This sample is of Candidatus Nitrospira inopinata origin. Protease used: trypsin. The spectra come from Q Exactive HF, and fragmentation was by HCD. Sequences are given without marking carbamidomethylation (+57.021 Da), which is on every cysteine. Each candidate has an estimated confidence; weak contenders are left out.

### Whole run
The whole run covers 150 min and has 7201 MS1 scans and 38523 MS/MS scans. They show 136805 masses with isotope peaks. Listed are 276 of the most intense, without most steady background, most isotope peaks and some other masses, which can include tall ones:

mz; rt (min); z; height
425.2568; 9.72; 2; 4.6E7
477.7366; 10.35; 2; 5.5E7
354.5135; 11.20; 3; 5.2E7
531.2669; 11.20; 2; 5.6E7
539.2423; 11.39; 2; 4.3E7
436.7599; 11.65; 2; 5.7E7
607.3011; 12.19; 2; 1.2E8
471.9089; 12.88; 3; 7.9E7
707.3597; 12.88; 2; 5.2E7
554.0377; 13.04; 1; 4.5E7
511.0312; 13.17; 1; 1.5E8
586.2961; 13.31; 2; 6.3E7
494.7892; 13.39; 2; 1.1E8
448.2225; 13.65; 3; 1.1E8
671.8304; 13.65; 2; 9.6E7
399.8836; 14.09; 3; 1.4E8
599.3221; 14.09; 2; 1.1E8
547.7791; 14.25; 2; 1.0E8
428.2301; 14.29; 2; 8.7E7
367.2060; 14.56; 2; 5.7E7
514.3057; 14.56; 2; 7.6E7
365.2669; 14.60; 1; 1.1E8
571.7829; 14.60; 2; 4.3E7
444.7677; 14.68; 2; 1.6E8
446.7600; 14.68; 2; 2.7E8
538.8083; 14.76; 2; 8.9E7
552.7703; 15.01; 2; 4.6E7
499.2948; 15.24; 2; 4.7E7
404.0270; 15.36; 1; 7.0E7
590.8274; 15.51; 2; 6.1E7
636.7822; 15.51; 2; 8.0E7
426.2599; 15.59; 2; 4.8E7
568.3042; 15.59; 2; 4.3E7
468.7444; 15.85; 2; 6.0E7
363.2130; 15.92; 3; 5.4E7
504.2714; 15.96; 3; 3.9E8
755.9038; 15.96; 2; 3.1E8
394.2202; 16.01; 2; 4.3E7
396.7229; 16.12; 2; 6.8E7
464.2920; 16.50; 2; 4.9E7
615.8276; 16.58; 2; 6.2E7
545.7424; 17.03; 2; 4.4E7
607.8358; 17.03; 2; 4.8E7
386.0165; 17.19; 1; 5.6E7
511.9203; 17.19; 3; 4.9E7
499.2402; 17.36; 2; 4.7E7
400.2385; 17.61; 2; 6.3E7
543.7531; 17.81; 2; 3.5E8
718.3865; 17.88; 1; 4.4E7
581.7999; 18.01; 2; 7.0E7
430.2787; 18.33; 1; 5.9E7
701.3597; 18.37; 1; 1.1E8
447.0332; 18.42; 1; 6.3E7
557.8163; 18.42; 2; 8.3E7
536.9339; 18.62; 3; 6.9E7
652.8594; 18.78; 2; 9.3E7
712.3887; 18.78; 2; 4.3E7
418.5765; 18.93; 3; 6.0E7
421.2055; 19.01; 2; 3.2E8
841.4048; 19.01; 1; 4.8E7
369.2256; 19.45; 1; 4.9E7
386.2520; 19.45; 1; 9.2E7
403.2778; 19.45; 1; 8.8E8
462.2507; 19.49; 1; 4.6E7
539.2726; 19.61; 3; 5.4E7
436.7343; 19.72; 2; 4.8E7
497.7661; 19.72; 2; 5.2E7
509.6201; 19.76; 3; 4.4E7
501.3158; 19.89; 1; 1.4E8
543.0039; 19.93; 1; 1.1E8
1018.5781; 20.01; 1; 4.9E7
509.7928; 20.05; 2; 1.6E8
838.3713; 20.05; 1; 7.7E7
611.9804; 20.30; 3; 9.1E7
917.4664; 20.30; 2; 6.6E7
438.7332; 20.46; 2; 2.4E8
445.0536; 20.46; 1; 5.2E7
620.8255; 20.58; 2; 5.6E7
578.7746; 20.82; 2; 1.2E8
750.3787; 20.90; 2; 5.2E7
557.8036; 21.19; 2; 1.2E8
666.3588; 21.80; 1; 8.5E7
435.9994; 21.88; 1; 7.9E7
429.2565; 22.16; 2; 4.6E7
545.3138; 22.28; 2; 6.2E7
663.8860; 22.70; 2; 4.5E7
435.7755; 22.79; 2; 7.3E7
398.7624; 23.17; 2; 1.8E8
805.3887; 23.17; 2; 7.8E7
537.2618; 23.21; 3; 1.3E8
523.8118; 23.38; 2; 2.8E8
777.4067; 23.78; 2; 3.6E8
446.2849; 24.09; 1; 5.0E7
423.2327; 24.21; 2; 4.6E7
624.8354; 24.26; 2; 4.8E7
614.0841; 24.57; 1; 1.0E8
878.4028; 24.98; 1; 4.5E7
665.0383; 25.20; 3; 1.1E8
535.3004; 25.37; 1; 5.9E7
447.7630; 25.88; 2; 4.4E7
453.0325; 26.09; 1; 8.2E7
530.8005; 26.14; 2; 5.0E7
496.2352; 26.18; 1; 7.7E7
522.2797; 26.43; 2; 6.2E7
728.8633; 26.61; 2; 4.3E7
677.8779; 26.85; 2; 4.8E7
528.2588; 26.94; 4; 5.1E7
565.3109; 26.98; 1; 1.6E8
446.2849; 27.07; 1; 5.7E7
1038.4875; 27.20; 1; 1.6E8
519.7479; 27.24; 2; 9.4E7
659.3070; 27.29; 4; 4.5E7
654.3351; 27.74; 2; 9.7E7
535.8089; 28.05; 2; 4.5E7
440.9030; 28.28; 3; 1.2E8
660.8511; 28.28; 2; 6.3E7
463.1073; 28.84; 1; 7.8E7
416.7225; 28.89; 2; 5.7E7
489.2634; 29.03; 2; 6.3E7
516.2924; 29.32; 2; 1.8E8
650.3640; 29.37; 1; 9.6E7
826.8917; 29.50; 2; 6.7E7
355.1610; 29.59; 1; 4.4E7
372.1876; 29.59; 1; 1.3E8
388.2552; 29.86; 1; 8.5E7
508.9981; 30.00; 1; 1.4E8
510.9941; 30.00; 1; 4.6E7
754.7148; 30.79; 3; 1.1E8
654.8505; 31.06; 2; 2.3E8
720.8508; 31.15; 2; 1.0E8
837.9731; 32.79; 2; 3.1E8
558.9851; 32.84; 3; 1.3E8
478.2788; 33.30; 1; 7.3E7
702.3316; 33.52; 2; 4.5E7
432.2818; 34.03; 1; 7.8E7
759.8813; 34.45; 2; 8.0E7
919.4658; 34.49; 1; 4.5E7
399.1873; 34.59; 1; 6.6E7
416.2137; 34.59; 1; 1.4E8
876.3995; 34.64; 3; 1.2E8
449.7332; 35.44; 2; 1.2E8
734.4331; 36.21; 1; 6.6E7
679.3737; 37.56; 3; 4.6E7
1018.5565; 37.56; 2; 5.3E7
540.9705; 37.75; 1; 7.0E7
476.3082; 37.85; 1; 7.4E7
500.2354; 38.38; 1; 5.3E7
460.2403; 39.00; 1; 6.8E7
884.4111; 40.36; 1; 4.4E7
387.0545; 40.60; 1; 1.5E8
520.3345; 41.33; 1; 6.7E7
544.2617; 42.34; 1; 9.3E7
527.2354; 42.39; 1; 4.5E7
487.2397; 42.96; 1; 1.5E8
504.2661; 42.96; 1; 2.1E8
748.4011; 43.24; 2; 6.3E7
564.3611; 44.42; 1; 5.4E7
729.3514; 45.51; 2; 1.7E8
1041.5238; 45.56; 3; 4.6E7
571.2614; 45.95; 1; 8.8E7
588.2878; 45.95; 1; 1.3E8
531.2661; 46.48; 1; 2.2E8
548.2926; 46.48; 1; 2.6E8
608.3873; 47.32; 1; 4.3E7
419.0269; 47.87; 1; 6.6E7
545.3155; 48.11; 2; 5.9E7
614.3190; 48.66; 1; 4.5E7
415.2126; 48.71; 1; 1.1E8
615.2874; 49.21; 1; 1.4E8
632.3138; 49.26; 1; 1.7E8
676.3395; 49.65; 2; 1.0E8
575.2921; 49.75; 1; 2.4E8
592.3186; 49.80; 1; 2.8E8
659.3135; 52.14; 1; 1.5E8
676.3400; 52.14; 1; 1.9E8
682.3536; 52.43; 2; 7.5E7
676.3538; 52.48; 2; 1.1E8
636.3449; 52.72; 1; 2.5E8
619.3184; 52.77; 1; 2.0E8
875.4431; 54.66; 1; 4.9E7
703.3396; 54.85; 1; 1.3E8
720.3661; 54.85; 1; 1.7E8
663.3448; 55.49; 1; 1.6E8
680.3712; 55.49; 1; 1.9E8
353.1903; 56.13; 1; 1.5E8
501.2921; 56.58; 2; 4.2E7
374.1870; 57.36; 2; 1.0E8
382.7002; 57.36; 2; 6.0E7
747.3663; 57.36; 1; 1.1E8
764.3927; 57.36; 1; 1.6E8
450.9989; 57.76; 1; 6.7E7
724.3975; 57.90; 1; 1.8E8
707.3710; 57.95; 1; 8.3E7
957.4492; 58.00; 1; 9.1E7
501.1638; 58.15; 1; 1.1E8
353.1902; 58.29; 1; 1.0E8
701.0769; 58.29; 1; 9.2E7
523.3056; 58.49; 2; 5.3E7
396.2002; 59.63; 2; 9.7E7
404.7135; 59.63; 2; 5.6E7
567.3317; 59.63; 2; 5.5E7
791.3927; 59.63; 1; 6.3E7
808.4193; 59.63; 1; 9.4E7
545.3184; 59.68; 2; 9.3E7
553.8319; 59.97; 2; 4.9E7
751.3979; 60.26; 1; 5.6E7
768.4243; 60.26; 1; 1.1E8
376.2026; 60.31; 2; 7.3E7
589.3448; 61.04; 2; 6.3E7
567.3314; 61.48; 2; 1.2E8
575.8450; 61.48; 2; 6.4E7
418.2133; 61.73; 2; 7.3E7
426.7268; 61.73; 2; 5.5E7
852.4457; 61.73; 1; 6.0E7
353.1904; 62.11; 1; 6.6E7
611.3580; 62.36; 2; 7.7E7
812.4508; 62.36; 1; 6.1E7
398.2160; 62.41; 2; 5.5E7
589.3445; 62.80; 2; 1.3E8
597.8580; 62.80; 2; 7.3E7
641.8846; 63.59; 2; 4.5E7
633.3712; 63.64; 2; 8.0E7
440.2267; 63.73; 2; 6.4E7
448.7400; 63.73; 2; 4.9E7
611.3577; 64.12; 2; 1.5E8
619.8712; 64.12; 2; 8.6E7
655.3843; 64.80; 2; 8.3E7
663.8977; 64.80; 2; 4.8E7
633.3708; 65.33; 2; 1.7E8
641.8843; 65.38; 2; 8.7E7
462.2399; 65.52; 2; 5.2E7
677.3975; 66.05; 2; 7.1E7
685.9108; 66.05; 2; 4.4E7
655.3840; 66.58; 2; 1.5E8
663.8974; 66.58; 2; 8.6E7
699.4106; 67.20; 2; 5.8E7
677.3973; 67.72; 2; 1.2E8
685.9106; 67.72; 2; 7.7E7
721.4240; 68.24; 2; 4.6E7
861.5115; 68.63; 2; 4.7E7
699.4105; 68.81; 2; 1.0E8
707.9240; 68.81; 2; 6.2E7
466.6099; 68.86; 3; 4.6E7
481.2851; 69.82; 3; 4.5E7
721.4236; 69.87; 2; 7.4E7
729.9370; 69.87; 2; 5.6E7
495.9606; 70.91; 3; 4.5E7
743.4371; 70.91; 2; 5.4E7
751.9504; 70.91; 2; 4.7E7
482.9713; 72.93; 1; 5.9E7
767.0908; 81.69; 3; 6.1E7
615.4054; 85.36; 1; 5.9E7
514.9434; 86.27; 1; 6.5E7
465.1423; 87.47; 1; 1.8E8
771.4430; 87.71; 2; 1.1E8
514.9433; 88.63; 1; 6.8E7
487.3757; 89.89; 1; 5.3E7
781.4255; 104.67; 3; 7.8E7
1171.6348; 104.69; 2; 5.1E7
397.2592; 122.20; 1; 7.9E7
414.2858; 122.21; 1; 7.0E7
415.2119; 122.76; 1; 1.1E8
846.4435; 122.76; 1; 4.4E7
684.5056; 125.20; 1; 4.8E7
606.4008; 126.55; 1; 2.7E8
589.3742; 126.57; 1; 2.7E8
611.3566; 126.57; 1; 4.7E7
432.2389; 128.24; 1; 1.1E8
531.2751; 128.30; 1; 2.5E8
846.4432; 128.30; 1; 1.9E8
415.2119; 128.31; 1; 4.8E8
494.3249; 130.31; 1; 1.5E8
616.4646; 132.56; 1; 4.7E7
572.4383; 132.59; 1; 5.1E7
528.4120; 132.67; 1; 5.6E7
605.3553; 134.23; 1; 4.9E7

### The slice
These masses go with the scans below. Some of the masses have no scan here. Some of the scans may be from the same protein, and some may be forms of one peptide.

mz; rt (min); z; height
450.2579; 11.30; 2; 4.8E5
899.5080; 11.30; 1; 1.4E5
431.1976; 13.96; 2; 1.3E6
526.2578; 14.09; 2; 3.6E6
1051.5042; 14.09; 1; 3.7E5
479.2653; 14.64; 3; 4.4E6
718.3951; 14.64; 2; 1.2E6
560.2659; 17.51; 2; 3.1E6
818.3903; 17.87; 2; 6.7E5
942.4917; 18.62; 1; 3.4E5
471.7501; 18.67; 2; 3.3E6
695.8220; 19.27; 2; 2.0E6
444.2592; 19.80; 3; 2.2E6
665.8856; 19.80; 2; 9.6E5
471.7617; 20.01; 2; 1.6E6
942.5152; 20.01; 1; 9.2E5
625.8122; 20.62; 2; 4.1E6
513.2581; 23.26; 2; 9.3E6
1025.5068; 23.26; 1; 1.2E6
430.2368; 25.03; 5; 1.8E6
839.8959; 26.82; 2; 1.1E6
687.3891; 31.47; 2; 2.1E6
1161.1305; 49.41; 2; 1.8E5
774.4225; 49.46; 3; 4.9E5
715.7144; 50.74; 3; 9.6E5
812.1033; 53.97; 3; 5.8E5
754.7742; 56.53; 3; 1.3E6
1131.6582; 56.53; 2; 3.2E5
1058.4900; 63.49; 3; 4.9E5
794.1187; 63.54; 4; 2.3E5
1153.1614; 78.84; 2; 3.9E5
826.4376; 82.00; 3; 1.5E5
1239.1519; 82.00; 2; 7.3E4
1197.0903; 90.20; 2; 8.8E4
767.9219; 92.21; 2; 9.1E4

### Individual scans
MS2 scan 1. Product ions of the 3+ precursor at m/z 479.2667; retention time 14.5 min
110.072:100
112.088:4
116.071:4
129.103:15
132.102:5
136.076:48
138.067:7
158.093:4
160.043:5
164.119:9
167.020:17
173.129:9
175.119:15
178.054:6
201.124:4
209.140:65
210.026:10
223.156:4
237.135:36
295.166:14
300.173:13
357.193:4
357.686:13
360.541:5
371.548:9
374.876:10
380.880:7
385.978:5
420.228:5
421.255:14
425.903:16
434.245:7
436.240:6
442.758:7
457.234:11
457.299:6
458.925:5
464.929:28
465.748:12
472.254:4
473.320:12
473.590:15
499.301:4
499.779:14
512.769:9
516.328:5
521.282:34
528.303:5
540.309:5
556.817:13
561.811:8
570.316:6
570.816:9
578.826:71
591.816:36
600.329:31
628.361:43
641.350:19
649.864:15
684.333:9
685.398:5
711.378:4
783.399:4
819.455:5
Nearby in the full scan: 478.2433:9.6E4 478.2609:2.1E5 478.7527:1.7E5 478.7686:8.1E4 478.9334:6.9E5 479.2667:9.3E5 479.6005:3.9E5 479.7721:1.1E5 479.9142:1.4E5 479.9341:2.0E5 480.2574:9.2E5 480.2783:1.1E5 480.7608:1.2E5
Suggested sequence: unidentified

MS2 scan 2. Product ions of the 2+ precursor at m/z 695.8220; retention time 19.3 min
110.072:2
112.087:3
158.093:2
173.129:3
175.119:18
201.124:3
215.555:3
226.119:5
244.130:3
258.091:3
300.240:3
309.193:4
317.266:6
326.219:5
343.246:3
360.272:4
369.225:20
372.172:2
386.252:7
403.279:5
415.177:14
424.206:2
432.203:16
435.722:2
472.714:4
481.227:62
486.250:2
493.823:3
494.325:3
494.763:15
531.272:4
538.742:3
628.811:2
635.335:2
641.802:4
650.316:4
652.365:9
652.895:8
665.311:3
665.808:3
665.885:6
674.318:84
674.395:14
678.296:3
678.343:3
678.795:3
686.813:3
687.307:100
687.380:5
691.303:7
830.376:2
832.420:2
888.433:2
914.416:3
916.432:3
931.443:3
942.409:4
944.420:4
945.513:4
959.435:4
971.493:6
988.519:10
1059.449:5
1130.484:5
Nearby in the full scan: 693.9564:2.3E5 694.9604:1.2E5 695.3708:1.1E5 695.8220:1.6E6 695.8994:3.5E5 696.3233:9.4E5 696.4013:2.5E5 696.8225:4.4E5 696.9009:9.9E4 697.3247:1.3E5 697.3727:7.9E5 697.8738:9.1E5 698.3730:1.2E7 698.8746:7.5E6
Suggested sequence: (carb)-SLADNRCVPCR (prob. 90%)
Assigned peaks: precursor-NH3++ = 687.307 | y7++ = 481.227 | y1 = 175.119 | y3 = 432.203 | y3-NH3 = 415.177 | y5 = 691.303 | b2-H2O = 226.119 | y9-NH3 = 1130.484 | y8-NH3 = 1059.449 | b8 = 959.435 | y4 = 531.272 | y7-NH3++ = 472.714 | b8-NH3 = 942.409 | y7-NH3 = 944.420 | precursor-H2O++ = 686.813 | b2 = 244.130 | a8 = 931.443 | imm. R-NH3 = 112.087 | internal PC = 258.091 | y8++ = 538.742 | y1-NH3 = 158.093 | y6++ = 424.206 | y6-NH3 = 830.376

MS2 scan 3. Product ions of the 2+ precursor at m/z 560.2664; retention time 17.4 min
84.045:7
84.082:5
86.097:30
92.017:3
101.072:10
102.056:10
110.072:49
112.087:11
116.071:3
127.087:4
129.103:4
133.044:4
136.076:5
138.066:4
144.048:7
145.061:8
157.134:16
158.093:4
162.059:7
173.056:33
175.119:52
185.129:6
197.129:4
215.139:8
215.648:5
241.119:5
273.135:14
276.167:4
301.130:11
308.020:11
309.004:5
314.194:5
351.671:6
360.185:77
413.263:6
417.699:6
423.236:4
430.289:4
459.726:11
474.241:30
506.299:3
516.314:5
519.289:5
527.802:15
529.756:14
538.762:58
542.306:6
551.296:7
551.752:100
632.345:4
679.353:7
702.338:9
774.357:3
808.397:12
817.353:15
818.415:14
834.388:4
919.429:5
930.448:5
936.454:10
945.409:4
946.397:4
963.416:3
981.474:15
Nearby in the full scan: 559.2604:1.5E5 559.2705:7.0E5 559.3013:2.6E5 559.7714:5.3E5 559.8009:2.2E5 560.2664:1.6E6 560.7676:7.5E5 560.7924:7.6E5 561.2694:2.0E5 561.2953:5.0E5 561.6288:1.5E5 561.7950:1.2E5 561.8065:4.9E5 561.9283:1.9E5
Suggested sequence: (carb)-EIDCEVRR (prob. 90%)
Assigned peaks: precursor-NH3++ = 551.752 | y5++ = 360.185 | y1 = 175.119 | b1 = 173.056 | imm. L/I = 86.097 | y7++ = 474.241 | imm. R-NH3 = 112.087 | imm. E = 102.056 | y5-NH3 = 702.338 | a1 = 145.061 | imm. E-H2O = 84.045 | y4-NH3 = 542.306 | y3-NH3 = 413.263 | y5-NH3++ = 351.671 | y6++ = 417.699 | y7-NH3 = 930.448 | y2-NH3 = 314.194 | y3 = 430.289 | y1-NH3 = 158.093 | b7 = 945.409 | imm. C(cam) = 133.044 | y6 = 834.388

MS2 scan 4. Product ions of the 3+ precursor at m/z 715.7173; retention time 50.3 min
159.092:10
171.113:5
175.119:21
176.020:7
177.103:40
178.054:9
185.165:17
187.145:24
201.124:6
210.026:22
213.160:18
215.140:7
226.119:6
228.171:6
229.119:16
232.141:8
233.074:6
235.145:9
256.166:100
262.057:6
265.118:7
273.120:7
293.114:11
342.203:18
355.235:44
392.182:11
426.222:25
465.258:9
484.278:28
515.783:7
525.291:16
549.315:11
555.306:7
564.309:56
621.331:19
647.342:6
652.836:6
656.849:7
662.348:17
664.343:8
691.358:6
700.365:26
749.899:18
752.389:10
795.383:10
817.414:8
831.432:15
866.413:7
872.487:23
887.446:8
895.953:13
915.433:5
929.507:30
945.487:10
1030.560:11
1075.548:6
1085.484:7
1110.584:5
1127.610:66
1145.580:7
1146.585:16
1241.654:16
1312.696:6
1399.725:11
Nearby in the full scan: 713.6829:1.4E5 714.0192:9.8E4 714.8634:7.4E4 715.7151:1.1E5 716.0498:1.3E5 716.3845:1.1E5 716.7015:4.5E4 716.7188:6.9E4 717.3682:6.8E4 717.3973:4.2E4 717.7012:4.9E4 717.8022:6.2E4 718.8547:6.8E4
Suggested sequence: (carb)-VLVEYVSANPTGPLHVGHGR (prob. 90%)
Assigned peaks: b2 = 256.166 | y11 = 1127.610 | y11++ = 564.309 | b3 = 355.235 | y9 = 929.507 | b4 = 484.278 | y14++ = 700.365 | y4 = 426.222 | y8 = 872.487 | y1 = 175.119 | y12++ = 621.331 | internal LV = 213.160 | internal LVE = 342.203 | y15++ = 749.899 | y6 = 662.348 | internal LV-CO = 185.165 | y5 = 525.291 | internal VE = 229.119 | y12 = 1241.654 | y16++ = 831.432 | y17++ = 895.953 | y14 = 1399.725 | internal EY = 293.114 | y10 = 1030.560 | internal VEY = 392.182 | y18++ = 945.487 | y9++ = 465.258 | y17-NH3++ = 887.446 | y2 = 232.141 | internal EY-CO = 265.118 | y13++ = 656.849 | internal SAN = 273.120 | y11-H2O++ = 555.306 | y10++ = 515.783 | b5 = 647.342 | internal VE-CO = 201.124 | y13 = 1312.696 | y14-H2O++ = 691.358 | a2 = 228.171 | y11-NH3 = 1110.584

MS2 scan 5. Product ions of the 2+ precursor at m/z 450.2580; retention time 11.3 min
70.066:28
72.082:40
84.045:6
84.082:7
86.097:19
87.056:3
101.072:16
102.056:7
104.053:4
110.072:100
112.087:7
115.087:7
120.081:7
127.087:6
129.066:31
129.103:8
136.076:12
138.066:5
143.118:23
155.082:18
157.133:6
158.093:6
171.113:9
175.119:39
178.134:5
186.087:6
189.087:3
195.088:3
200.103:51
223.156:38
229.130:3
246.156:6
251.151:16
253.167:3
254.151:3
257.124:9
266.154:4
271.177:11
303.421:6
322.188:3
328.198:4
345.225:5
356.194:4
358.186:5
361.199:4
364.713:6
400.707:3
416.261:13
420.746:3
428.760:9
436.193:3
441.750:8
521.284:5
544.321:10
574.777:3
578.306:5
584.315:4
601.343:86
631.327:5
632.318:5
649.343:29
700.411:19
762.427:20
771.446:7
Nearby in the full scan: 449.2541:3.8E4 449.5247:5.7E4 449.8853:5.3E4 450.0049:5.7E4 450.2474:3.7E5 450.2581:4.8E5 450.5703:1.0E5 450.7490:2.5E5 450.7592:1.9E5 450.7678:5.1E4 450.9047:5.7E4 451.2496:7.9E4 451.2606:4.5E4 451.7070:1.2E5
Suggested sequence: GAAVGQAVAR (prob. 99%)
Assigned peaks: y6 = 601.343 | b3 = 200.103 | imm. V = 72.082 | y1 = 175.119 | b2 = 129.066 | internal AV-CO = 143.118 | y7 = 700.411 | a2 = 101.072 | y4 = 416.261 | y5 = 544.321 | internal GQA = 257.124 | internal AV = 171.113 | imm. R-NH3 = 112.087 | y8 = 771.446 | imm. Q-NH3 = 84.045 | y1-NH3 = 158.093 | y2 = 246.156 | internal GQ = 186.087 | y3 = 345.225 | y6-NH3 = 584.315 | y3-NH3 = 328.198 | b5 = 356.194 | y2-NH3 = 229.130
Likely also present: HIQQAFR [z=2] - b2 = 251.151 | y2 = 322.188 | y4 = 521.284 | b5 = 578.306 | y5 = 649.343 | y6 = 762.427

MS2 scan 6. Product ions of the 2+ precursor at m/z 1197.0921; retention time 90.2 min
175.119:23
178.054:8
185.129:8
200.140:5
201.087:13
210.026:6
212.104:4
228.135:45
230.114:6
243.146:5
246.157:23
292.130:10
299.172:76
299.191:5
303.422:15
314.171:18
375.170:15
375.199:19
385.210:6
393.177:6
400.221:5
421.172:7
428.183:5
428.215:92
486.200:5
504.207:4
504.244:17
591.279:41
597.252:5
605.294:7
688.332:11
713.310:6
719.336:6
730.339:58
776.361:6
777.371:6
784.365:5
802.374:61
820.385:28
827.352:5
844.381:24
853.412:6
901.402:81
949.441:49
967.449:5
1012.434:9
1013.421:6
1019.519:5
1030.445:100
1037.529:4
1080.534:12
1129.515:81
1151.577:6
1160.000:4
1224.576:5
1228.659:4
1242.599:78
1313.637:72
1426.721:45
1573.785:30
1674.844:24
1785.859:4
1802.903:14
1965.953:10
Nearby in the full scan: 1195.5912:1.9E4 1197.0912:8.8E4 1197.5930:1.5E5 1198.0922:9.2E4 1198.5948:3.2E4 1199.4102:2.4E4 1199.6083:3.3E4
Suggested sequence: (carb)-ALAEYQTFLALVEGNPEEEAR (prob. 90%)
Assigned peaks: y9 = 1030.445 | b4 = 428.215 | y8 = 901.402 | y10 = 1129.515 | y11 = 1242.599 | b3 = 299.172 | y12 = 1313.637 | b7-H2O = 802.374 | y6 = 730.339 | b8-H2O = 949.441 | y13 = 1426.721 | b2 = 228.135 | b5 = 591.279 | y14 = 1573.785 | b7 = 820.385 | y7 = 844.381 | y15 = 1674.844 | y2 = 246.157 | y1 = 175.119 | y3 = 375.199 | internal LAE = 314.171 | y4 = 504.244 | internal YQT-H2O = 375.170 | y16 = 1802.903 | internal AE = 201.087 | b9 = 1080.534 | internal YQ = 292.130 | y17 = 1965.953 | y9-H2O = 1012.434 | internal LA = 185.129 | internal EYQ = 421.172 | b6 = 719.336 | internal QT = 230.114 | internal YQT = 393.177 | b10 = 1151.577 | y9-NH3 = 1013.421 | y6-NH3 = 713.310 | a2 = 200.140 | y7-NH3 = 827.352 | a4 = 400.221 | b8 = 967.449 | internal NP = 212.104 | y16-NH3 = 1785.859

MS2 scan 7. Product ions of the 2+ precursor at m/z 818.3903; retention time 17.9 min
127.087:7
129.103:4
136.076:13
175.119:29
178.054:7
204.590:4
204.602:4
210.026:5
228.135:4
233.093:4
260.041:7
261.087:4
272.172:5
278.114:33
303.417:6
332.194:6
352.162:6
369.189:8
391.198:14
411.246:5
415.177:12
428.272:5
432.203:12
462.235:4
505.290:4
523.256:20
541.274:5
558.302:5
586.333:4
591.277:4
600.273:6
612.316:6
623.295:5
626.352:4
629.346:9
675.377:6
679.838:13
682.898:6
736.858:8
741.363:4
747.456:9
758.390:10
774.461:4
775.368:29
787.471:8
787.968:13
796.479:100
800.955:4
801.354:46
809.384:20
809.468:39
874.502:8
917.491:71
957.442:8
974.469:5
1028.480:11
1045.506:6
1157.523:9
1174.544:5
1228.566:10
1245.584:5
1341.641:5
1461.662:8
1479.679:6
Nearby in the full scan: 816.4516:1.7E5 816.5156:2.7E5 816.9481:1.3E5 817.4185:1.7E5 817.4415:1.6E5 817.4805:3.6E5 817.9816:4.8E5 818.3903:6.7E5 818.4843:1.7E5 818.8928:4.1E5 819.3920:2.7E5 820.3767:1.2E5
Suggested sequence: YNLAEASEESNPRR (prob. 99%)
Assigned peaks: b2 = 278.114 | y1 = 175.119 | y9++ = 523.256 | precursor-H2O++ = 809.384 | b3 = 391.198 | y12++ = 679.838 | imm. Y = 136.076 | y9-NH3 = 1028.480 | y11-NH3 = 1228.566 | y6 = 758.390 | y5 = 629.346 | y10-NH3 = 1157.523 | y8-NH3 = 957.442 | y13++ = 736.858 | b13 = 1461.662 | y9 = 1045.506 | y5-NH3 = 612.316 | y10 = 1174.544 | y11++ = 623.295 | y8 = 974.469 | y11 = 1245.584 | y3-NH3 = 411.246 | y3 = 428.272 | y12-NH3 = 1341.641 | b2-NH3 = 261.087 | b4 = 462.235 | y6-NH3 = 741.363 | b5 = 591.277

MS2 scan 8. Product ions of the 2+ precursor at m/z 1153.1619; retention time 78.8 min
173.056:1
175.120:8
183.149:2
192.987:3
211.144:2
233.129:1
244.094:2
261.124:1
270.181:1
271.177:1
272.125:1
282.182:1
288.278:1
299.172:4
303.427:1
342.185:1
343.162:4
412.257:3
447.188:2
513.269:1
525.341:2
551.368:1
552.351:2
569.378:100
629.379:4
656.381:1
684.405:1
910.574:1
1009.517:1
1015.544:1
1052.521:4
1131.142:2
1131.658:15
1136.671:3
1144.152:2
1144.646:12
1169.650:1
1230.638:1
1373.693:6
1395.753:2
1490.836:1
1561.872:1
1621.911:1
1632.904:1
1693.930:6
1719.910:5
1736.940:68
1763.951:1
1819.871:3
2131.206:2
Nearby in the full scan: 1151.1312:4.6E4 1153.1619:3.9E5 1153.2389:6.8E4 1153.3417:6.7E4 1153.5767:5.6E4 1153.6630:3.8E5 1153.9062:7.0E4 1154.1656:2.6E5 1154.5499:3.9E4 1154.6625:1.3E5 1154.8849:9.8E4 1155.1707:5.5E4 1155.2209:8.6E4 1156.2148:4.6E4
Suggested sequence: (carb)-VGVILMAATNRPEILDPALLR (prob. 35%)
Assigned peaks: y5 = 569.378 | b16 = 1736.940 | precursor-NH3++ = 1144.646 | y1 = 175.120 | b16-NH3 = 1719.910 | b3 = 299.172 | b4 = 412.257 | y10 = 1136.671 | b13 = 1395.753 | b5 = 525.341 | y5-NH3 = 552.351 | precursor-H2O++ = 1144.152 | b20 = 2131.206 | b11 = 1169.650 | y8 = 910.574 | y15-NH3 = 1632.904 | a3 = 271.177 | y14-NH3 = 1561.872 | b6 = 656.381 | internal PAL = 282.182 | y6 = 684.405 | b15 = 1621.911 | internal GVI = 270.181 | y16-NH3 = 1763.951

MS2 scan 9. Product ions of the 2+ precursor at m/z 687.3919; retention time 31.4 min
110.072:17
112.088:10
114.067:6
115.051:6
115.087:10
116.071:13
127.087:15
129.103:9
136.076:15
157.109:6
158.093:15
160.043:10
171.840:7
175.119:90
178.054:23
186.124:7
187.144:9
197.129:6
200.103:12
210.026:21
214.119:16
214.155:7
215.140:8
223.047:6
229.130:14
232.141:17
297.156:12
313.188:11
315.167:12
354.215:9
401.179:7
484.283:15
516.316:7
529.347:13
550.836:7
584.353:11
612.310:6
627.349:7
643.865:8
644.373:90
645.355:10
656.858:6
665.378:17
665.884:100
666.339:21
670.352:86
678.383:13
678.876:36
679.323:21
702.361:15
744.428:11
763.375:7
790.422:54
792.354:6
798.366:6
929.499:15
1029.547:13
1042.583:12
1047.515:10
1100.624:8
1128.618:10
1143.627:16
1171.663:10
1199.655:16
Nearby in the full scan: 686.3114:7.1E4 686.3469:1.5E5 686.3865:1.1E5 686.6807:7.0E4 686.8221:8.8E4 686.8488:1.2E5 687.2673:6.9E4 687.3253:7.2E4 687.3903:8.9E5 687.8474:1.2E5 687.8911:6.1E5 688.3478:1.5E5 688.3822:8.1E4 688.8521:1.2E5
Suggested sequence: (carb)-AVTLRPNYAVAR (prob. 85%)
Assigned peaks: y1 = 175.119 | y7 = 790.422 | precursor-NH3++ = 678.876 | b2 = 214.119 | b11 = 1199.655 | y10-NH3 = 1143.627 | imm. Y = 136.076 | y8-NH3 = 929.499 | y1-NH3 = 158.093 | y2-NH3 = 229.130 | precursor-H2O++ = 678.383 | b9 = 1029.547 | y9-NH3 = 1042.583 | b3-H2O = 297.156 | b3 = 315.167 | b5 = 584.353 | a11 = 1171.663 | b10 = 1128.618 | imm. R-NH3 = 112.088 | a10 = 1100.624 | a2 = 186.124 | b1 = 115.051 | y1-H2O = 157.109

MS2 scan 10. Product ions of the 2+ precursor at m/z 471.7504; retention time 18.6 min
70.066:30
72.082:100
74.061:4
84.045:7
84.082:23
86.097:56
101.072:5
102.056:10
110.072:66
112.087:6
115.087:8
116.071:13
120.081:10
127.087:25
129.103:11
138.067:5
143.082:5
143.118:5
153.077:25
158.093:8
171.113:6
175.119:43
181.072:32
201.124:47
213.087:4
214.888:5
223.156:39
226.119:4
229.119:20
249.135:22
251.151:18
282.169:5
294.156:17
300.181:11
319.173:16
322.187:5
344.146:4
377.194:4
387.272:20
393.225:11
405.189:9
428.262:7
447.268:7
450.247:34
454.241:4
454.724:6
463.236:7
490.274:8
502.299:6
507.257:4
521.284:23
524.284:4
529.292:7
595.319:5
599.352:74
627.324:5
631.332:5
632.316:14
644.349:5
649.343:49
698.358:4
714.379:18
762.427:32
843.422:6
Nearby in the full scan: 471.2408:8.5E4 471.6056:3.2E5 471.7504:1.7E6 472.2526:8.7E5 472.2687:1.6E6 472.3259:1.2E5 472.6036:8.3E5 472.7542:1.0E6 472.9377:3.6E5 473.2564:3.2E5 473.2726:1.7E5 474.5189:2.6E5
Suggested sequence: VEDPDLVR (prob. 99%)
Assigned peaks: imm. V = 72.082 | y5 = 599.352 | imm. L/I = 86.097 | a2 = 201.124 | y1 = 175.119 | imm. P = 70.066 | b2 = 229.119 | y3 = 387.272 | y6 = 714.379 | y5++ = 300.181 | imm. E = 102.056 | y1-NH3 = 158.093 | imm. E-H2O = 84.045 | precursor-NH3++ = 463.236 | y4 = 502.299 | y7 = 843.422 | imm. R-NH3 = 112.087 | b3 = 344.146 | internal DP = 213.087

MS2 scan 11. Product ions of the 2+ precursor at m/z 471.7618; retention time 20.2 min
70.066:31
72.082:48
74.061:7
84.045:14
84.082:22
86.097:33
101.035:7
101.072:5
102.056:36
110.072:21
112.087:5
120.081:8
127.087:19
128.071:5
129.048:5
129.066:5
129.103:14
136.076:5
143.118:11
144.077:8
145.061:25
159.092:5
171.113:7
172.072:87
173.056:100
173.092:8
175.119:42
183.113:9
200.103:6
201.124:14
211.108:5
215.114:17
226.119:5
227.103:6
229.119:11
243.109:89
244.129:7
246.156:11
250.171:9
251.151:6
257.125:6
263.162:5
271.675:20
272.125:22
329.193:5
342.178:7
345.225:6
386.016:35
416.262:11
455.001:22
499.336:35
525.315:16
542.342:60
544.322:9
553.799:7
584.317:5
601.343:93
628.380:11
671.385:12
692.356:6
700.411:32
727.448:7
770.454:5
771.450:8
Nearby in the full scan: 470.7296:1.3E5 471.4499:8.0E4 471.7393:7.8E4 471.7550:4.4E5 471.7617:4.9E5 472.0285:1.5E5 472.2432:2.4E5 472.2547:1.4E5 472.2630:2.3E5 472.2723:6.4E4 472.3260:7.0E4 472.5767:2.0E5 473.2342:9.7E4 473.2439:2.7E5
Against scan 5, this peptide measures about 43.01 Da heavier. Recurring here: that scan's y1, y2, y3, y4, y5, y6, y7 and y8. Moved by the same mass: scan 5's b2 to 172.072, b3 to 243.109.
Suggested sequence: (carb)-GAAVGQAVAR (prob. 85%)
Assigned peaks: y6 = 601.343 | b3 = 243.109 | b2 = 172.072 | imm. V = 72.082 | y1 = 175.119 | y7 = 700.411 | a3 = 215.114 | imm. Q-NH3 = 84.045 | y4 = 416.262 | y2 = 246.156 | y5 = 544.322 | y8 = 771.450 | a2 = 144.077 | b1 = 101.035 | b4 = 342.178 | internal GQA = 257.125 | y3 = 345.225 | imm. R-NH3 = 112.087 | imm. Q = 101.072 | y6-NH3 = 584.317

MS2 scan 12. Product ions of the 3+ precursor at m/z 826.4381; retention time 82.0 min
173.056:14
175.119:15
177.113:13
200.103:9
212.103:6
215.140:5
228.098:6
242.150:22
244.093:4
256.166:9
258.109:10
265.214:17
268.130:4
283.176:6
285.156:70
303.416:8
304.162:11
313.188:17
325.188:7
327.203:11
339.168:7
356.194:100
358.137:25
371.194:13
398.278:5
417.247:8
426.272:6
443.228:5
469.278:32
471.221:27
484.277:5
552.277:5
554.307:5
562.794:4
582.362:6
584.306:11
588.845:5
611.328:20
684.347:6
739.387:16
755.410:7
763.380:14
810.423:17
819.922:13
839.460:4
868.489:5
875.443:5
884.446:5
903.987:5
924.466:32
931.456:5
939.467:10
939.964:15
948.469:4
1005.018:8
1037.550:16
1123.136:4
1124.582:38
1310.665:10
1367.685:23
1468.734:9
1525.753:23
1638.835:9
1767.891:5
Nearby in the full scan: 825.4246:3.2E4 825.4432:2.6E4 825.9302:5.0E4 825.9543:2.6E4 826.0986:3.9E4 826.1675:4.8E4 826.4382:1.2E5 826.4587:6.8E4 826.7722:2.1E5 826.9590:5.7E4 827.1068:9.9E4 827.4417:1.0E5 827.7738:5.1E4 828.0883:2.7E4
Suggested sequence: (carb)-IQALLQELGTGWSLNAQGHIER (prob. 85%)
Assigned peaks: b3 = 356.194 | b2 = 285.156 | y10 = 1124.582 | b4 = 469.278 | y8 = 924.466 | y12 = 1367.685 | y14 = 1525.753 | internal LQ = 242.150 | y5 = 611.328 | internal QAL = 313.188 | y7 = 810.423 | y9 = 1037.550 | y6 = 739.387 | y17-NH3++ = 939.964 | y1 = 175.119 | y14++ = 763.380 | internal LQE = 371.194 | y15++ = 819.922 | y2 = 304.162 | y11 = 1310.665 | internal QE = 258.109 | y17-H2O++ = 939.467 | y15 = 1638.835 | y13 = 1468.734 | internal QA = 200.103 | y3 = 417.247 | y18++ = 1005.018 | b3-NH3 = 339.168 | internal QALL = 426.272 | y12++ = 684.347 | b5 = 582.362 | y16 = 1767.891 | y4 = 554.307 | y16-H2O++ = 875.443 | internal LLQE = 484.277 | y16++ = 884.446 | b7 = 839.460 | b2-NH3 = 268.130 | y17++ = 948.469 | y10++ = 562.794

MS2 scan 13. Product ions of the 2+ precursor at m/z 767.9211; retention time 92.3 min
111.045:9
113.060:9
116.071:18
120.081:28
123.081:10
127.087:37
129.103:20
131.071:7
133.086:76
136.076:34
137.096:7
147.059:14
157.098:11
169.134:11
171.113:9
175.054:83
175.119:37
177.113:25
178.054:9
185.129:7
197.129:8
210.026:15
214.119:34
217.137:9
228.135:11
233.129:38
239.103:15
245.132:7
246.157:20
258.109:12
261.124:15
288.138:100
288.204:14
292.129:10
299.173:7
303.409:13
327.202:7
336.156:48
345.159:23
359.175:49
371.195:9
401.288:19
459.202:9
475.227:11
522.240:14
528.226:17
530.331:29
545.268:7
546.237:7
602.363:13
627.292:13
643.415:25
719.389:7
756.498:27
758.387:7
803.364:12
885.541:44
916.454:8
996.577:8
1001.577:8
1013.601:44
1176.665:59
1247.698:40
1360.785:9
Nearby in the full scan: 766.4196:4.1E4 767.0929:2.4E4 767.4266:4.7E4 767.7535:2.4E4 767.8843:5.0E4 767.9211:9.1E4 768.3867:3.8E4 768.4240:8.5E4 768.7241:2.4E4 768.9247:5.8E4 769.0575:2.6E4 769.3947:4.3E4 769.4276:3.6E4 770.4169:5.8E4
Suggested sequence: (carb)-MLAYQELLELIR (prob. 90%)
Assigned peaks: b2 = 288.138 | b1 = 175.054 | y9 = 1176.665 | b3 = 359.175 | y8 = 1013.601 | y7 = 885.541 | y10 = 1247.698 | y1 = 175.119 | imm. Y = 136.076 | y4 = 530.331 | y6 = 756.498 | y5 = 643.415 | y3 = 401.288 | y2 = 288.204 | b4 = 522.240 | a1 = 147.059 | internal QE = 258.109 | internal YQ = 292.129 | y11 = 1360.785 | internal QEL = 371.195 | y8-NH3 = 996.577 | internal LA = 185.129

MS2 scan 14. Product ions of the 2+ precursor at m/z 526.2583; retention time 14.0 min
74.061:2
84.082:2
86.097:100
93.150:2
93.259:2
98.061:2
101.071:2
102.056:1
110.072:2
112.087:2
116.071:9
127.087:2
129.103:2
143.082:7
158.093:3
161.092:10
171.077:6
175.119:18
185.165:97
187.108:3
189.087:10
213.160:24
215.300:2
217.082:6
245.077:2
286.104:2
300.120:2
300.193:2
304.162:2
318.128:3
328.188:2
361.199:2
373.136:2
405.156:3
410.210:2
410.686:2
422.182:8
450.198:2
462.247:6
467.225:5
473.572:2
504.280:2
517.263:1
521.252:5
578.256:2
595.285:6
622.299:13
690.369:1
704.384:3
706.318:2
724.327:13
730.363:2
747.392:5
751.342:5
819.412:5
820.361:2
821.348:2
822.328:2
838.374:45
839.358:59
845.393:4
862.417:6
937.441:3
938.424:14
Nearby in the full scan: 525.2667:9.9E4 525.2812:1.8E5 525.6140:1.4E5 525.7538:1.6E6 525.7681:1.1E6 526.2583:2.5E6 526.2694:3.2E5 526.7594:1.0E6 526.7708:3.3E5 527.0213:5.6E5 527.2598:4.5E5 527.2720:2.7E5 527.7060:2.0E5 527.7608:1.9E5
Suggested sequence: IVDEQYER (prob. 99%)
Assigned peaks: imm. L/I = 86.097 | a2 = 185.165 | y6 = 839.358 | b2 = 213.160 | y1 = 175.119 | y7 = 938.424 | y5 = 724.327 | y4 = 595.285 | internal DE-CO = 217.082 | y3 = 467.225 | y1-NH3 = 158.093 | internal DEQ = 373.136 | y6-H2O = 821.348 | imm. Q = 101.071 | y5-H2O = 706.318 | y2 = 304.162 | internal DE = 245.077 | y6-NH3 = 822.328 | b3 = 328.188 | y3-NH3 = 450.198 | y4-NH3 = 578.256 | imm. R-NH3 = 112.087 | a3 = 300.193 | imm. E = 102.056

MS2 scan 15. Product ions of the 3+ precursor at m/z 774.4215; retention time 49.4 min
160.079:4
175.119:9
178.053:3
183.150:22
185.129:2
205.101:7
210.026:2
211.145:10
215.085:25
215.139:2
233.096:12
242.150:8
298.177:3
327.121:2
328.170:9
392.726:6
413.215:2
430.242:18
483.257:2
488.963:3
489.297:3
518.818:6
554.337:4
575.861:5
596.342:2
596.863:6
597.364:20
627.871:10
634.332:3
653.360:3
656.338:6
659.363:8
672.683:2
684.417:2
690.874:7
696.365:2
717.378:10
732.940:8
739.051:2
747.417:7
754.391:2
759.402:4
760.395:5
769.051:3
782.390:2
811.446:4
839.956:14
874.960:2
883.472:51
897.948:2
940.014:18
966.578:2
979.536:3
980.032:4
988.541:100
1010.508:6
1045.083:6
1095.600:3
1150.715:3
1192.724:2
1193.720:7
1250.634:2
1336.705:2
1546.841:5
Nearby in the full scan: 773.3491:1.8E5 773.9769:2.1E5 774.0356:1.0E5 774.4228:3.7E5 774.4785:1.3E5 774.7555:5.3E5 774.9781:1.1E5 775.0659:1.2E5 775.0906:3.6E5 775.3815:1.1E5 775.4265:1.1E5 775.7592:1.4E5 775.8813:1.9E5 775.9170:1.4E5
Suggested sequence: MTIPLSGQIITRPAWPEPSAR (prob. 99%)
Assigned peaks: y18++ = 988.541 | y16++ = 883.472 | b2-H2O = 215.085 | internal IP-CO = 183.150 | y4 = 430.242 | y17++ = 940.014 | y15++ = 839.956 | b2 = 233.096 | internal IP = 211.145 | b3-H2O = 328.170 | y1 = 175.119 | internal QI = 242.150 | y18+++ = 659.363 | y12++ = 690.874 | a2 = 205.101 | y13++ = 747.417 | y9 = 1010.508 | y19++ = 1045.083 | y6 = 656.338 | y18-NH3++ = 980.032 | y14++ = 811.446 | internal PLS = 298.177 | y11++ = 634.332 | y20++ = 1095.600 | y18-H2O++ = 979.536 | y16-NH3++ = 874.960 | internal TI = 215.139 | y4-NH3 = 413.215 | internal PLSGQI = 596.342 | internal PLSGQ = 483.257 | y11-NH3 = 1250.634

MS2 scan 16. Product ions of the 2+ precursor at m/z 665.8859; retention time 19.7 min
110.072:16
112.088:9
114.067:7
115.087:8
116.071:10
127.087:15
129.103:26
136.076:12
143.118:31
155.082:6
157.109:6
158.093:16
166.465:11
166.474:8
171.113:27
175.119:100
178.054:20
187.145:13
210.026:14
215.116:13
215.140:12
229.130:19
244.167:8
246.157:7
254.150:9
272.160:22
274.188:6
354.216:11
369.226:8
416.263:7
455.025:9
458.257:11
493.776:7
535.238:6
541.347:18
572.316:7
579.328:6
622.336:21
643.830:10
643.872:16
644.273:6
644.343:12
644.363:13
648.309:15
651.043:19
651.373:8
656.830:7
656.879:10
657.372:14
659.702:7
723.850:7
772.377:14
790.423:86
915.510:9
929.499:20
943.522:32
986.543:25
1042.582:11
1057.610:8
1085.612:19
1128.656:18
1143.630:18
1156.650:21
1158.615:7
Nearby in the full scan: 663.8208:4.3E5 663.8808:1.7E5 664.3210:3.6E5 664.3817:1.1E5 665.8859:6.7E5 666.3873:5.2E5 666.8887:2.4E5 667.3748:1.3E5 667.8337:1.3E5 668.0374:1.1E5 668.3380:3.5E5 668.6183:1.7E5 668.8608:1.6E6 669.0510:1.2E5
Relative to scan 9, this peptide measures about 43.01 Da lighter. The peaks in common include scan 9's y1 and y7. Moved by the same mass: scan 9's b2 to 171.113, b3 to 272.160, b5 to 541.347, b9 to 986.543, b10 to 1085.612.
Suggested sequence: AVTLRPNYAVAR (prob. 99%)
Assigned peaks: y1 = 175.119 | y7 = 790.423 | a2 = 143.118 | b2 = 171.113 | b9 = 986.543 | b3 = 272.160 | b11 = 1156.650 | y8-NH3 = 929.499 | b10 = 1085.612 | y2-NH3 = 229.130 | y10-NH3 = 1143.630 | b5 = 541.347 | a11 = 1128.656 | y1-NH3 = 158.093 | precursor-NH3++ = 657.372 | internal TL-CO = 187.145 | internal TL = 215.140 | imm. Y = 136.076 | b8++ = 458.257 | y9-NH3 = 1042.582 | precursor-H2O++ = 656.879 | imm. R-NH3 = 112.088 | b8 = 915.510 | b3-H2O = 254.150 | a3 = 244.167 | y10-NH3++ = 572.316 | y2 = 246.157 | b9++ = 493.776 | y4 = 416.263 | y1-H2O = 157.109 | y5 = 579.328

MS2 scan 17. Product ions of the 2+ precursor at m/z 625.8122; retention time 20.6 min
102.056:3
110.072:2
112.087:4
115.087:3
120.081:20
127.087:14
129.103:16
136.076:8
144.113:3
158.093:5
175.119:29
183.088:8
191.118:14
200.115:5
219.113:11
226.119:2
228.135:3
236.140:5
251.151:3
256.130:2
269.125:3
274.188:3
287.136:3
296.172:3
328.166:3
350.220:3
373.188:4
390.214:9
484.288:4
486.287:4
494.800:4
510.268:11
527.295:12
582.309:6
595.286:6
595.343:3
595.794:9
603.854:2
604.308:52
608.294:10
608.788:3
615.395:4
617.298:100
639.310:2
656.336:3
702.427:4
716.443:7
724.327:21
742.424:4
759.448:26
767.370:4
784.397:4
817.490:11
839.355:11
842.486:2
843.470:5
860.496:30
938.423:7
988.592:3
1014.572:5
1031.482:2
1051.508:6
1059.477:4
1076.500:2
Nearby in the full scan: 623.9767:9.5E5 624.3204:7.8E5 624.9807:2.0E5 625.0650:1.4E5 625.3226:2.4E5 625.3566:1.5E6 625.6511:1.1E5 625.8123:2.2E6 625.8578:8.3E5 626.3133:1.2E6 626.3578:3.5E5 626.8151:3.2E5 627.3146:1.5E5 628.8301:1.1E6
Compared with scan 14, the neutral mass is about 199.11 Da heavier. The peaks in common include scan 14's y1, y4, y5, y6 and y7. Moved by the same mass: that scan's b3 to 527.295 (b4 here).
Suggested sequence: (carb)-RIVDEQYER (prob. 90%)
Assigned peaks: precursor-NH3++ = 617.298 | y1 = 175.119 | y5 = 724.327 | b4 = 527.295 | b4-NH3 = 510.268 | y6 = 839.355 | imm. Y = 136.076 | y7 = 938.423 | y4 = 595.286 | y8 = 1051.508 | y1-NH3 = 158.093 | b1 = 200.115 | b8-NH3 = 1059.477 | imm. R-NH3 = 112.087 | b6-NH3 = 767.370 | b6 = 784.397 | b5 = 656.336 | b2-NH3 = 296.172 | y2-NH3 = 287.136 | imm. E = 102.056 | b8 = 1076.500 | b5-NH3 = 639.310

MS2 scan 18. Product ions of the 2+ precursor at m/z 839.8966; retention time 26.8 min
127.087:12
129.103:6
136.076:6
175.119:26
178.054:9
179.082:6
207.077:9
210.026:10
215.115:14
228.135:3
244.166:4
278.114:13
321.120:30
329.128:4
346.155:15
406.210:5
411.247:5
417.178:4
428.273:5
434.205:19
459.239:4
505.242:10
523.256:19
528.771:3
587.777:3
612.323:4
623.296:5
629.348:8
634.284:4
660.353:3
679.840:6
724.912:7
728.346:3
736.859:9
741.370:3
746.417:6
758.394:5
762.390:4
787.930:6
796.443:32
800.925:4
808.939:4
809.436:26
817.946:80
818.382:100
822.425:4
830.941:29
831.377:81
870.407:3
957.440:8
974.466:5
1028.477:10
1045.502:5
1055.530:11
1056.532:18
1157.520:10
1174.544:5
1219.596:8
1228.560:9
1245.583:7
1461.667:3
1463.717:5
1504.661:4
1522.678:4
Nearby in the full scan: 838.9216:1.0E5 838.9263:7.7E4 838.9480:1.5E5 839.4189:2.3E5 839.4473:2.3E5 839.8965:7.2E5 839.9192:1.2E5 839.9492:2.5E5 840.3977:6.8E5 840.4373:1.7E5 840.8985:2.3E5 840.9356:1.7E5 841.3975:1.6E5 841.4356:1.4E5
Relative to scan 7, the neutral mass is about 43.01 Da heavier. Recurring here: that scan's y8, y9, y9++, y10, y11, y11++, y12++ and y13++. Moved by the same mass: that scan's b2 to 321.120, b3 to 434.205, b4 to 505.242, b5 to 634.284, b13 to 1504.661.
Suggested sequence: (carb)-YNLAEASEESNPRR (prob. 85%)
Assigned peaks: precursor-NH3++ = 831.377 | b2 = 321.120 | y1 = 175.119 | b3 = 434.205 | y9++ = 523.256 | b4 = 505.242 | y9-NH3 = 1028.477 | y10-NH3 = 1157.520 | y11-NH3 = 1228.560 | y13++ = 736.859 | b1 = 207.077 | y8-NH3 = 957.440 | y5 = 629.348 | y11 = 1245.583 | y12++ = 679.840 | imm. Y = 136.076 | a1 = 179.082 | y11++ = 623.296 | y3 = 428.273 | y10 = 1174.544 | y9 = 1045.502 | y6 = 758.394 | y3-NH3 = 411.247 | y8 = 974.466 | a3 = 406.210 | b3-NH3 = 417.178 | y5-NH3 = 612.323 | b5 = 634.284 | b13 = 1504.661 | y7-NH3 = 870.407 | y6-NH3 = 741.370 | internal NL = 228.135 | y10++ = 587.777 | y13-NH3++ = 728.346

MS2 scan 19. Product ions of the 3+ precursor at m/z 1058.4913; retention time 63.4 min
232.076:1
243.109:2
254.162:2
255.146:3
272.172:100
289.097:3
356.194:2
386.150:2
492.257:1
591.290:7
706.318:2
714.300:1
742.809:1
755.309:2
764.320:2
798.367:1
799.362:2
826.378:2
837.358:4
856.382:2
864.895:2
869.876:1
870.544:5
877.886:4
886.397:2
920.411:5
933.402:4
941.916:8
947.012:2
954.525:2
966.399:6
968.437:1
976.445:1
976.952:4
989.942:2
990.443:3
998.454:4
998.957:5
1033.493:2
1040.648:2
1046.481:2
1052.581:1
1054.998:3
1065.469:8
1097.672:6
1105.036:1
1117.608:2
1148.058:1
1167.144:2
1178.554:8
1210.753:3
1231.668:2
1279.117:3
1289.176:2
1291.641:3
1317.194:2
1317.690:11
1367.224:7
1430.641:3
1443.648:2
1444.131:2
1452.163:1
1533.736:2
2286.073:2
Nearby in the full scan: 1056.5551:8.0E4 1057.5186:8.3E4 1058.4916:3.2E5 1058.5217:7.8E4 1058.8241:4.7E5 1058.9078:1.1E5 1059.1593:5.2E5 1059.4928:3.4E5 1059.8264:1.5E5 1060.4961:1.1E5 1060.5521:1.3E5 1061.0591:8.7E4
Suggested sequence: (carb)-GMGPMTHEEREQTLNQLLVEMDGFDPR (prob. 85%)
Assigned peaks: y2 = 272.172 | y9 = 1065.469 | y10 = 1178.554 | b16++ = 941.916 | y5 = 591.290 | y8 = 966.399 | b17++ isotope = 998.957 | b16-NH3++ = 933.402 | y7 = 837.358 | b17++ = 998.454 | b15++ = 877.886 | b17-NH3++ isotope = 990.443 | y2-NH3 = 255.146 | b3 = 289.097 | y11 = 1291.641 | b18++ = 1054.998 | b4 = 386.150 | b17-NH3++ = 989.942 | b13++ = 764.320 | internal LNQ = 356.194 | y6 = 706.318 | y2-H2O = 254.162 | internal NQ = 243.109 | b18-NH3++ = 1046.481 | y13 = 1533.736 | b2 = 232.076

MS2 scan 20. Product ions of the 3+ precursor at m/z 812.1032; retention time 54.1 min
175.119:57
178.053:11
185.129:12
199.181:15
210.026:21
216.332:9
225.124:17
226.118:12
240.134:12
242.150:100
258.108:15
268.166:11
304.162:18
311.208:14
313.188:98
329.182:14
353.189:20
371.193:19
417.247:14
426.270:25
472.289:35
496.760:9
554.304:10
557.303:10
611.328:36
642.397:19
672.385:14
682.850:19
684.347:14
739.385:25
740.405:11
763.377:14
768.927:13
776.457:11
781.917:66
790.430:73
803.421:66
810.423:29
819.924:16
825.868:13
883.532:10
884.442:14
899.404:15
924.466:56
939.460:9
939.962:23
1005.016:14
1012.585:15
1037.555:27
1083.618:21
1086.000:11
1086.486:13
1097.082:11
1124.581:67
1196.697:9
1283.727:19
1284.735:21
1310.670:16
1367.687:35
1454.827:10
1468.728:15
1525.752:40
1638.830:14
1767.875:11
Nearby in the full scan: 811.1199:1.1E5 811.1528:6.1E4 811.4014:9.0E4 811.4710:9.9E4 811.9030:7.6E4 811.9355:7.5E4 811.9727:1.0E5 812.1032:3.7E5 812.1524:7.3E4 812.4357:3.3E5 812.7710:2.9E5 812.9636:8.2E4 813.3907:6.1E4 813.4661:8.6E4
Compared with scan 12, the neutral mass is about 43.00 Da lighter. Shared peaks include that scan's y13, y14, y14++, y15, y15++, y16, y16++ and y18++. Shifted by that mass: scan 12's b2 to 242.150, b3 to 313.188, b4 to 426.270.
Suggested sequence: IQALLQELGTGWSLNAQGHIER (prob. 99%)
Assigned peaks: b2 = 242.150 | b3 = 313.188 | y10 = 1124.581 | y1 = 175.119 | y8 = 924.466 | y14 = 1525.752 | y5 = 611.328 | y12 = 1367.687 | y7 = 810.423 | y9 = 1037.555 | b4 = 426.270 | y6 = 739.385 | y17-NH3++ = 939.962 | internal LQE = 371.193 | y2 = 304.162 | b2-NH3 = 225.124 | y15++ = 819.924 | y11 = 1310.670 | internal QE = 258.108 | y13 = 1468.728 | y14++ = 763.377 | y16++ = 884.442 | internal LGTG = 329.182 | y12++ = 684.347 | y18++ = 1005.016 | y15 = 1638.830 | y3 = 417.247 | internal AL = 185.129 | y20++ = 1097.082 | y16 = 1767.875 | y4 = 554.304 | y17-H2O++ = 939.460

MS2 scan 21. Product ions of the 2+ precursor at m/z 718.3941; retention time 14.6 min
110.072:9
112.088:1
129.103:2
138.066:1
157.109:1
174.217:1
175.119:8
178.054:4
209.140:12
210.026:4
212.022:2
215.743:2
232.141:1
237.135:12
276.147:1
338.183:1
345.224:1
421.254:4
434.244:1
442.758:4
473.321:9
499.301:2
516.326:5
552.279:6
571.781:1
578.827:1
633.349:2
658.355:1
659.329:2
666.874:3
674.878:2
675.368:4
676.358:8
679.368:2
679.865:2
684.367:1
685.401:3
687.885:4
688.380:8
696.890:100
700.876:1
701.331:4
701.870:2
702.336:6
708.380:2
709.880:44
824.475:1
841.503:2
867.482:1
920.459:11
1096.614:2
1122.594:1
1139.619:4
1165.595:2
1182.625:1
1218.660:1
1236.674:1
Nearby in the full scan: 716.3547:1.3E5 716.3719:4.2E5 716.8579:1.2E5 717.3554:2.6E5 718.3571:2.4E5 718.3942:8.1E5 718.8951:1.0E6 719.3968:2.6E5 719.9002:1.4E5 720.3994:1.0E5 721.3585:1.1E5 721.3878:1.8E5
Suggested sequence: HVTVDRPDK(carb)LGR (prob. 90%)
Assigned peaks: precursor-NH3++ = 709.880 | b2 = 237.135 | a2 = 209.140 | b8 = 920.459 | imm. H = 110.072 | y1 = 175.119 | b5 = 552.279 | y4 = 516.326 | y7++ = 442.758 | y4-NH3 = 499.301 | b6 = 708.380 | imm. R-NH3 = 112.088 | y10-NH3 = 1182.625 | y1-H2O = 157.109 | y7-NH3 = 867.482 | b3 = 338.183 | y2 = 232.141 | y7-NH3++ = 434.244 | y3 = 345.224

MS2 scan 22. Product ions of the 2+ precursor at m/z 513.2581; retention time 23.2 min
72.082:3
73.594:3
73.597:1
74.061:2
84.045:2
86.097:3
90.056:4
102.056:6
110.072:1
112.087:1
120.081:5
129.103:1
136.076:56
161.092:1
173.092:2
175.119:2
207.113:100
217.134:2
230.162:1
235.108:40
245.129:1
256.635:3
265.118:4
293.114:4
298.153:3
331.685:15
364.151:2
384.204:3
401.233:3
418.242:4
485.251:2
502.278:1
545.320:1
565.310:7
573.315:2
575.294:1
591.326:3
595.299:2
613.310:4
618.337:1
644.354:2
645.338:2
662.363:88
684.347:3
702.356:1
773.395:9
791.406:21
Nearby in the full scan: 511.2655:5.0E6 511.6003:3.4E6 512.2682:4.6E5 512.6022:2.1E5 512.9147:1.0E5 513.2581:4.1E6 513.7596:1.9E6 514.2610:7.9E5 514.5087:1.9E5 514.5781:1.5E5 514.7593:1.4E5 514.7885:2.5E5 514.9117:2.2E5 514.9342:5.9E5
Suggested sequence: AYEPFRTAA (prob. 99%)
Assigned peaks: a2 = 207.113 | y6 = 662.363 | imm. Y = 136.076 | b2 = 235.108 | y7 = 791.406 | y6++ = 331.685 | y7-H2O = 773.395 | y5 = 565.310 | imm. E = 102.056 | imm. F = 120.081 | internal YE = 293.114 | y4 = 418.242 | y1 = 90.056 | internal YE-CO = 265.118 | internal PFR = 401.233 | imm. E-H2O = 84.045 | internal PFRTA = 573.315 | y6-H2O = 644.354 | imm. T = 74.061 | internal TA = 173.092 | y6-NH3 = 645.338 | internal PF-CO = 217.134 | b3 = 364.151 | internal PF = 245.129 | y2 = 161.092 | internal PFRT = 502.278 | imm. R-NH3 = 112.087

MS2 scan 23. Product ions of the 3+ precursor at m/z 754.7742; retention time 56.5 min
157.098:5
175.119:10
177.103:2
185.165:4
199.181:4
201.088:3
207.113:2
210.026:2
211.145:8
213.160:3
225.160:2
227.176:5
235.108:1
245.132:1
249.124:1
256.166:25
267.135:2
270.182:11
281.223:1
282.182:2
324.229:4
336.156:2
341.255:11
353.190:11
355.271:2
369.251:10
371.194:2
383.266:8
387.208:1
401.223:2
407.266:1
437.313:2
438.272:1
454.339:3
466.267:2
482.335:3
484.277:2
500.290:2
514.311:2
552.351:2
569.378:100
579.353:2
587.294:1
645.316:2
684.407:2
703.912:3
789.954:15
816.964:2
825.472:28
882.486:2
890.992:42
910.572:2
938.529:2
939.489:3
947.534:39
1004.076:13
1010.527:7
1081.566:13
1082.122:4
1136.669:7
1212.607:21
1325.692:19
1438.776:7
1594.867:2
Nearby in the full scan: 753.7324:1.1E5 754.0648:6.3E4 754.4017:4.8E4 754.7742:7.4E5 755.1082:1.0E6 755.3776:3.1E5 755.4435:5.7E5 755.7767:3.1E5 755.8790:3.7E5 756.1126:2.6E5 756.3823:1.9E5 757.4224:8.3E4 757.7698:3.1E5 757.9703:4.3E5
Suggested sequence: VGVILMAATNRPEILDPALLR (prob. 99%)
Assigned peaks: y5 = 569.378 | y16++ = 890.992 | y17++ = 947.534 | y15++ = 825.472 | b3 = 256.166 | b15++ = 789.954 | y18++ = 1004.076 | a4 = 341.255 | internal GVI = 270.182 | b4 = 369.251 | y1 = 175.119 | internal GVIL = 383.266 | y10 = 1136.669 | b2 = 157.098 | internal IL = 227.176 | internal VI-CO = 185.165 | internal IL-CO = 199.181 | y20++ = 1082.122 | internal VI = 213.160 | a5 = 454.339 | b5 = 482.335 | y12++ = 703.912 | y5-NH3 = 552.351 | y15-NH3++ = 816.964 | y8 = 910.572 | b7 = 684.407 | y17-H2O++ = 938.529 | internal PAL = 282.182 | y16-NH3++ = 882.486 | internal LM = 245.132 | internal LMAA = 387.208

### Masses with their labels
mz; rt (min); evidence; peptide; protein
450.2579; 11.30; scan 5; GAAVGQAVAR; argS
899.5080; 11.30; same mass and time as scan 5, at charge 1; GAAVGQAVAR; argS
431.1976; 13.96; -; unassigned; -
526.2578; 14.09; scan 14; IVDEQYER; ftsH
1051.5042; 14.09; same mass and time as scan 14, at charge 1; IVDEQYER; ftsH
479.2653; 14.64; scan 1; unassigned; -
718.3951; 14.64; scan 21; HVTVDRPDK(carb)LGR; ftsH
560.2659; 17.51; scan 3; (carb)-EIDCEVRR; ftsH
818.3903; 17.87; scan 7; YNLAEASEESNPRR; Uncharacterized protein (A0A0S4KWQ4)
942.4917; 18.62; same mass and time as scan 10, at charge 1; VEDPDLVR; ftsH
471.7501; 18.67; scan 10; VEDPDLVR; ftsH
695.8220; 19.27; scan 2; (carb)-SLADNRCVPCR; Putative pterin-4-alpha-carbinolamine dehydratase (A0A0S4KRP0)
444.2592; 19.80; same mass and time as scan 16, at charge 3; AVTLRPNYAVAR; Uncharacterized protein (A0A0S4KWQ4)
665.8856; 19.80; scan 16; AVTLRPNYAVAR; Uncharacterized protein (A0A0S4KWQ4)
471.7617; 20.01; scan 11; (carb)-GAAVGQAVAR; argS
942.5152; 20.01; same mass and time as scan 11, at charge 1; (carb)-GAAVGQAVAR; argS
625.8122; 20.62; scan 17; (carb)-RIVDEQYER; ftsH
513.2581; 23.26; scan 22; AYEPFRTAA; Putative pterin-4-alpha-carbinolamine dehydratase (A0A0S4KRP0)
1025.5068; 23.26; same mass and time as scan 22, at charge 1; AYEPFRTAA; Putative pterin-4-alpha-carbinolamine dehydratase (A0A0S4KRP0)
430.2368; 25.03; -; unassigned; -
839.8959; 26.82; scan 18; (carb)-YNLAEASEESNPRR; Uncharacterized protein (A0A0S4KWQ4)
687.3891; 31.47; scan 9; (carb)-AVTLRPNYAVAR; Uncharacterized protein (A0A0S4KWQ4)
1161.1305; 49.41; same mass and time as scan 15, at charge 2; MTIPLSGQIITRPAWPEPSAR; Putative Nitrite oxidoreductase, membrane subunit (A0A0S4KY24)
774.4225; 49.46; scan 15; MTIPLSGQIITRPAWPEPSAR; Putative Nitrite oxidoreductase, membrane subunit (A0A0S4KY24)
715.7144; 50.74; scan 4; (carb)-VLVEYVSANPTGPLHVGHGR; argS
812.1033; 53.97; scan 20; IQALLQELGTGWSLNAQGHIER; Putative pterin-4-alpha-carbinolamine dehydratase (A0A0S4KRP0)
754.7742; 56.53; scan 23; VGVILMAATNRPEILDPALLR; ftsH
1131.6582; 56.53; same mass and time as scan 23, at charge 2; VGVILMAATNRPEILDPALLR; ftsH
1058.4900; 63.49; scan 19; (carb)-GMGPMTHEEREQTLNQLLVEMDGFDPR; ftsH
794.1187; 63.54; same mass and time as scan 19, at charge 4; (carb)-GMGPMTHEEREQTLNQLLVEMDGFDPR; ftsH
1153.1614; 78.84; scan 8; (carb)-VGVILMAATNRPEILDPALLR (only a guess); ftsH, if the peptide is right
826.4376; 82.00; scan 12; (carb)-IQALLQELGTGWSLNAQGHIER; Putative pterin-4-alpha-carbinolamine dehydratase (A0A0S4KRP0)
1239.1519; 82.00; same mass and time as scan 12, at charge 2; (carb)-IQALLQELGTGWSLNAQGHIER; Putative pterin-4-alpha-carbinolamine dehydratase (A0A0S4KRP0)
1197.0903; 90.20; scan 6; (carb)-ALAEYQTFLALVEGNPEEEAR; Uncharacterized protein (A0A0S4KWQ4)
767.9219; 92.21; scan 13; (carb)-MLAYQELLELIR; argS

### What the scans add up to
- Scans 2, 12, 20 and 22: 3 peptides of Putative pterin-4-alpha-carbinolamine dehydratase (NITINOP_1440, A0A0S4KRP0, Candidatus Nitrospira). These scans cover residues 2-12, 23-44 and 107-115 of its 115 residues.
- Scans 3, 10, 14, 17, 19, 21 and 23: 7 peptides of ATP-dependent zinc metalloprotease FtsH (ftsH, A0A0S4KPD8, Candidatus Nitrospira). These scans cover residues 89-96, 275-322, 329-340 and 557-572 of its 609 residues. Scan 8 may belong here too.
- Scans 4, 5, 11 and 13: 3 peptides of Arginine--tRNA ligase (argS, A0A0S4KY99, Candidatus Nitrospira). These scans cover residues 127-156 and 238-249 of its 574 residues.
- Scans 6, 7, 9, 16 and 18: 3 peptides of Uncharacterized protein (NITINOP_1075, A0A0S4KWQ4, Candidatus Nitrospira). These scans cover residues 325-371 of its 384 residues.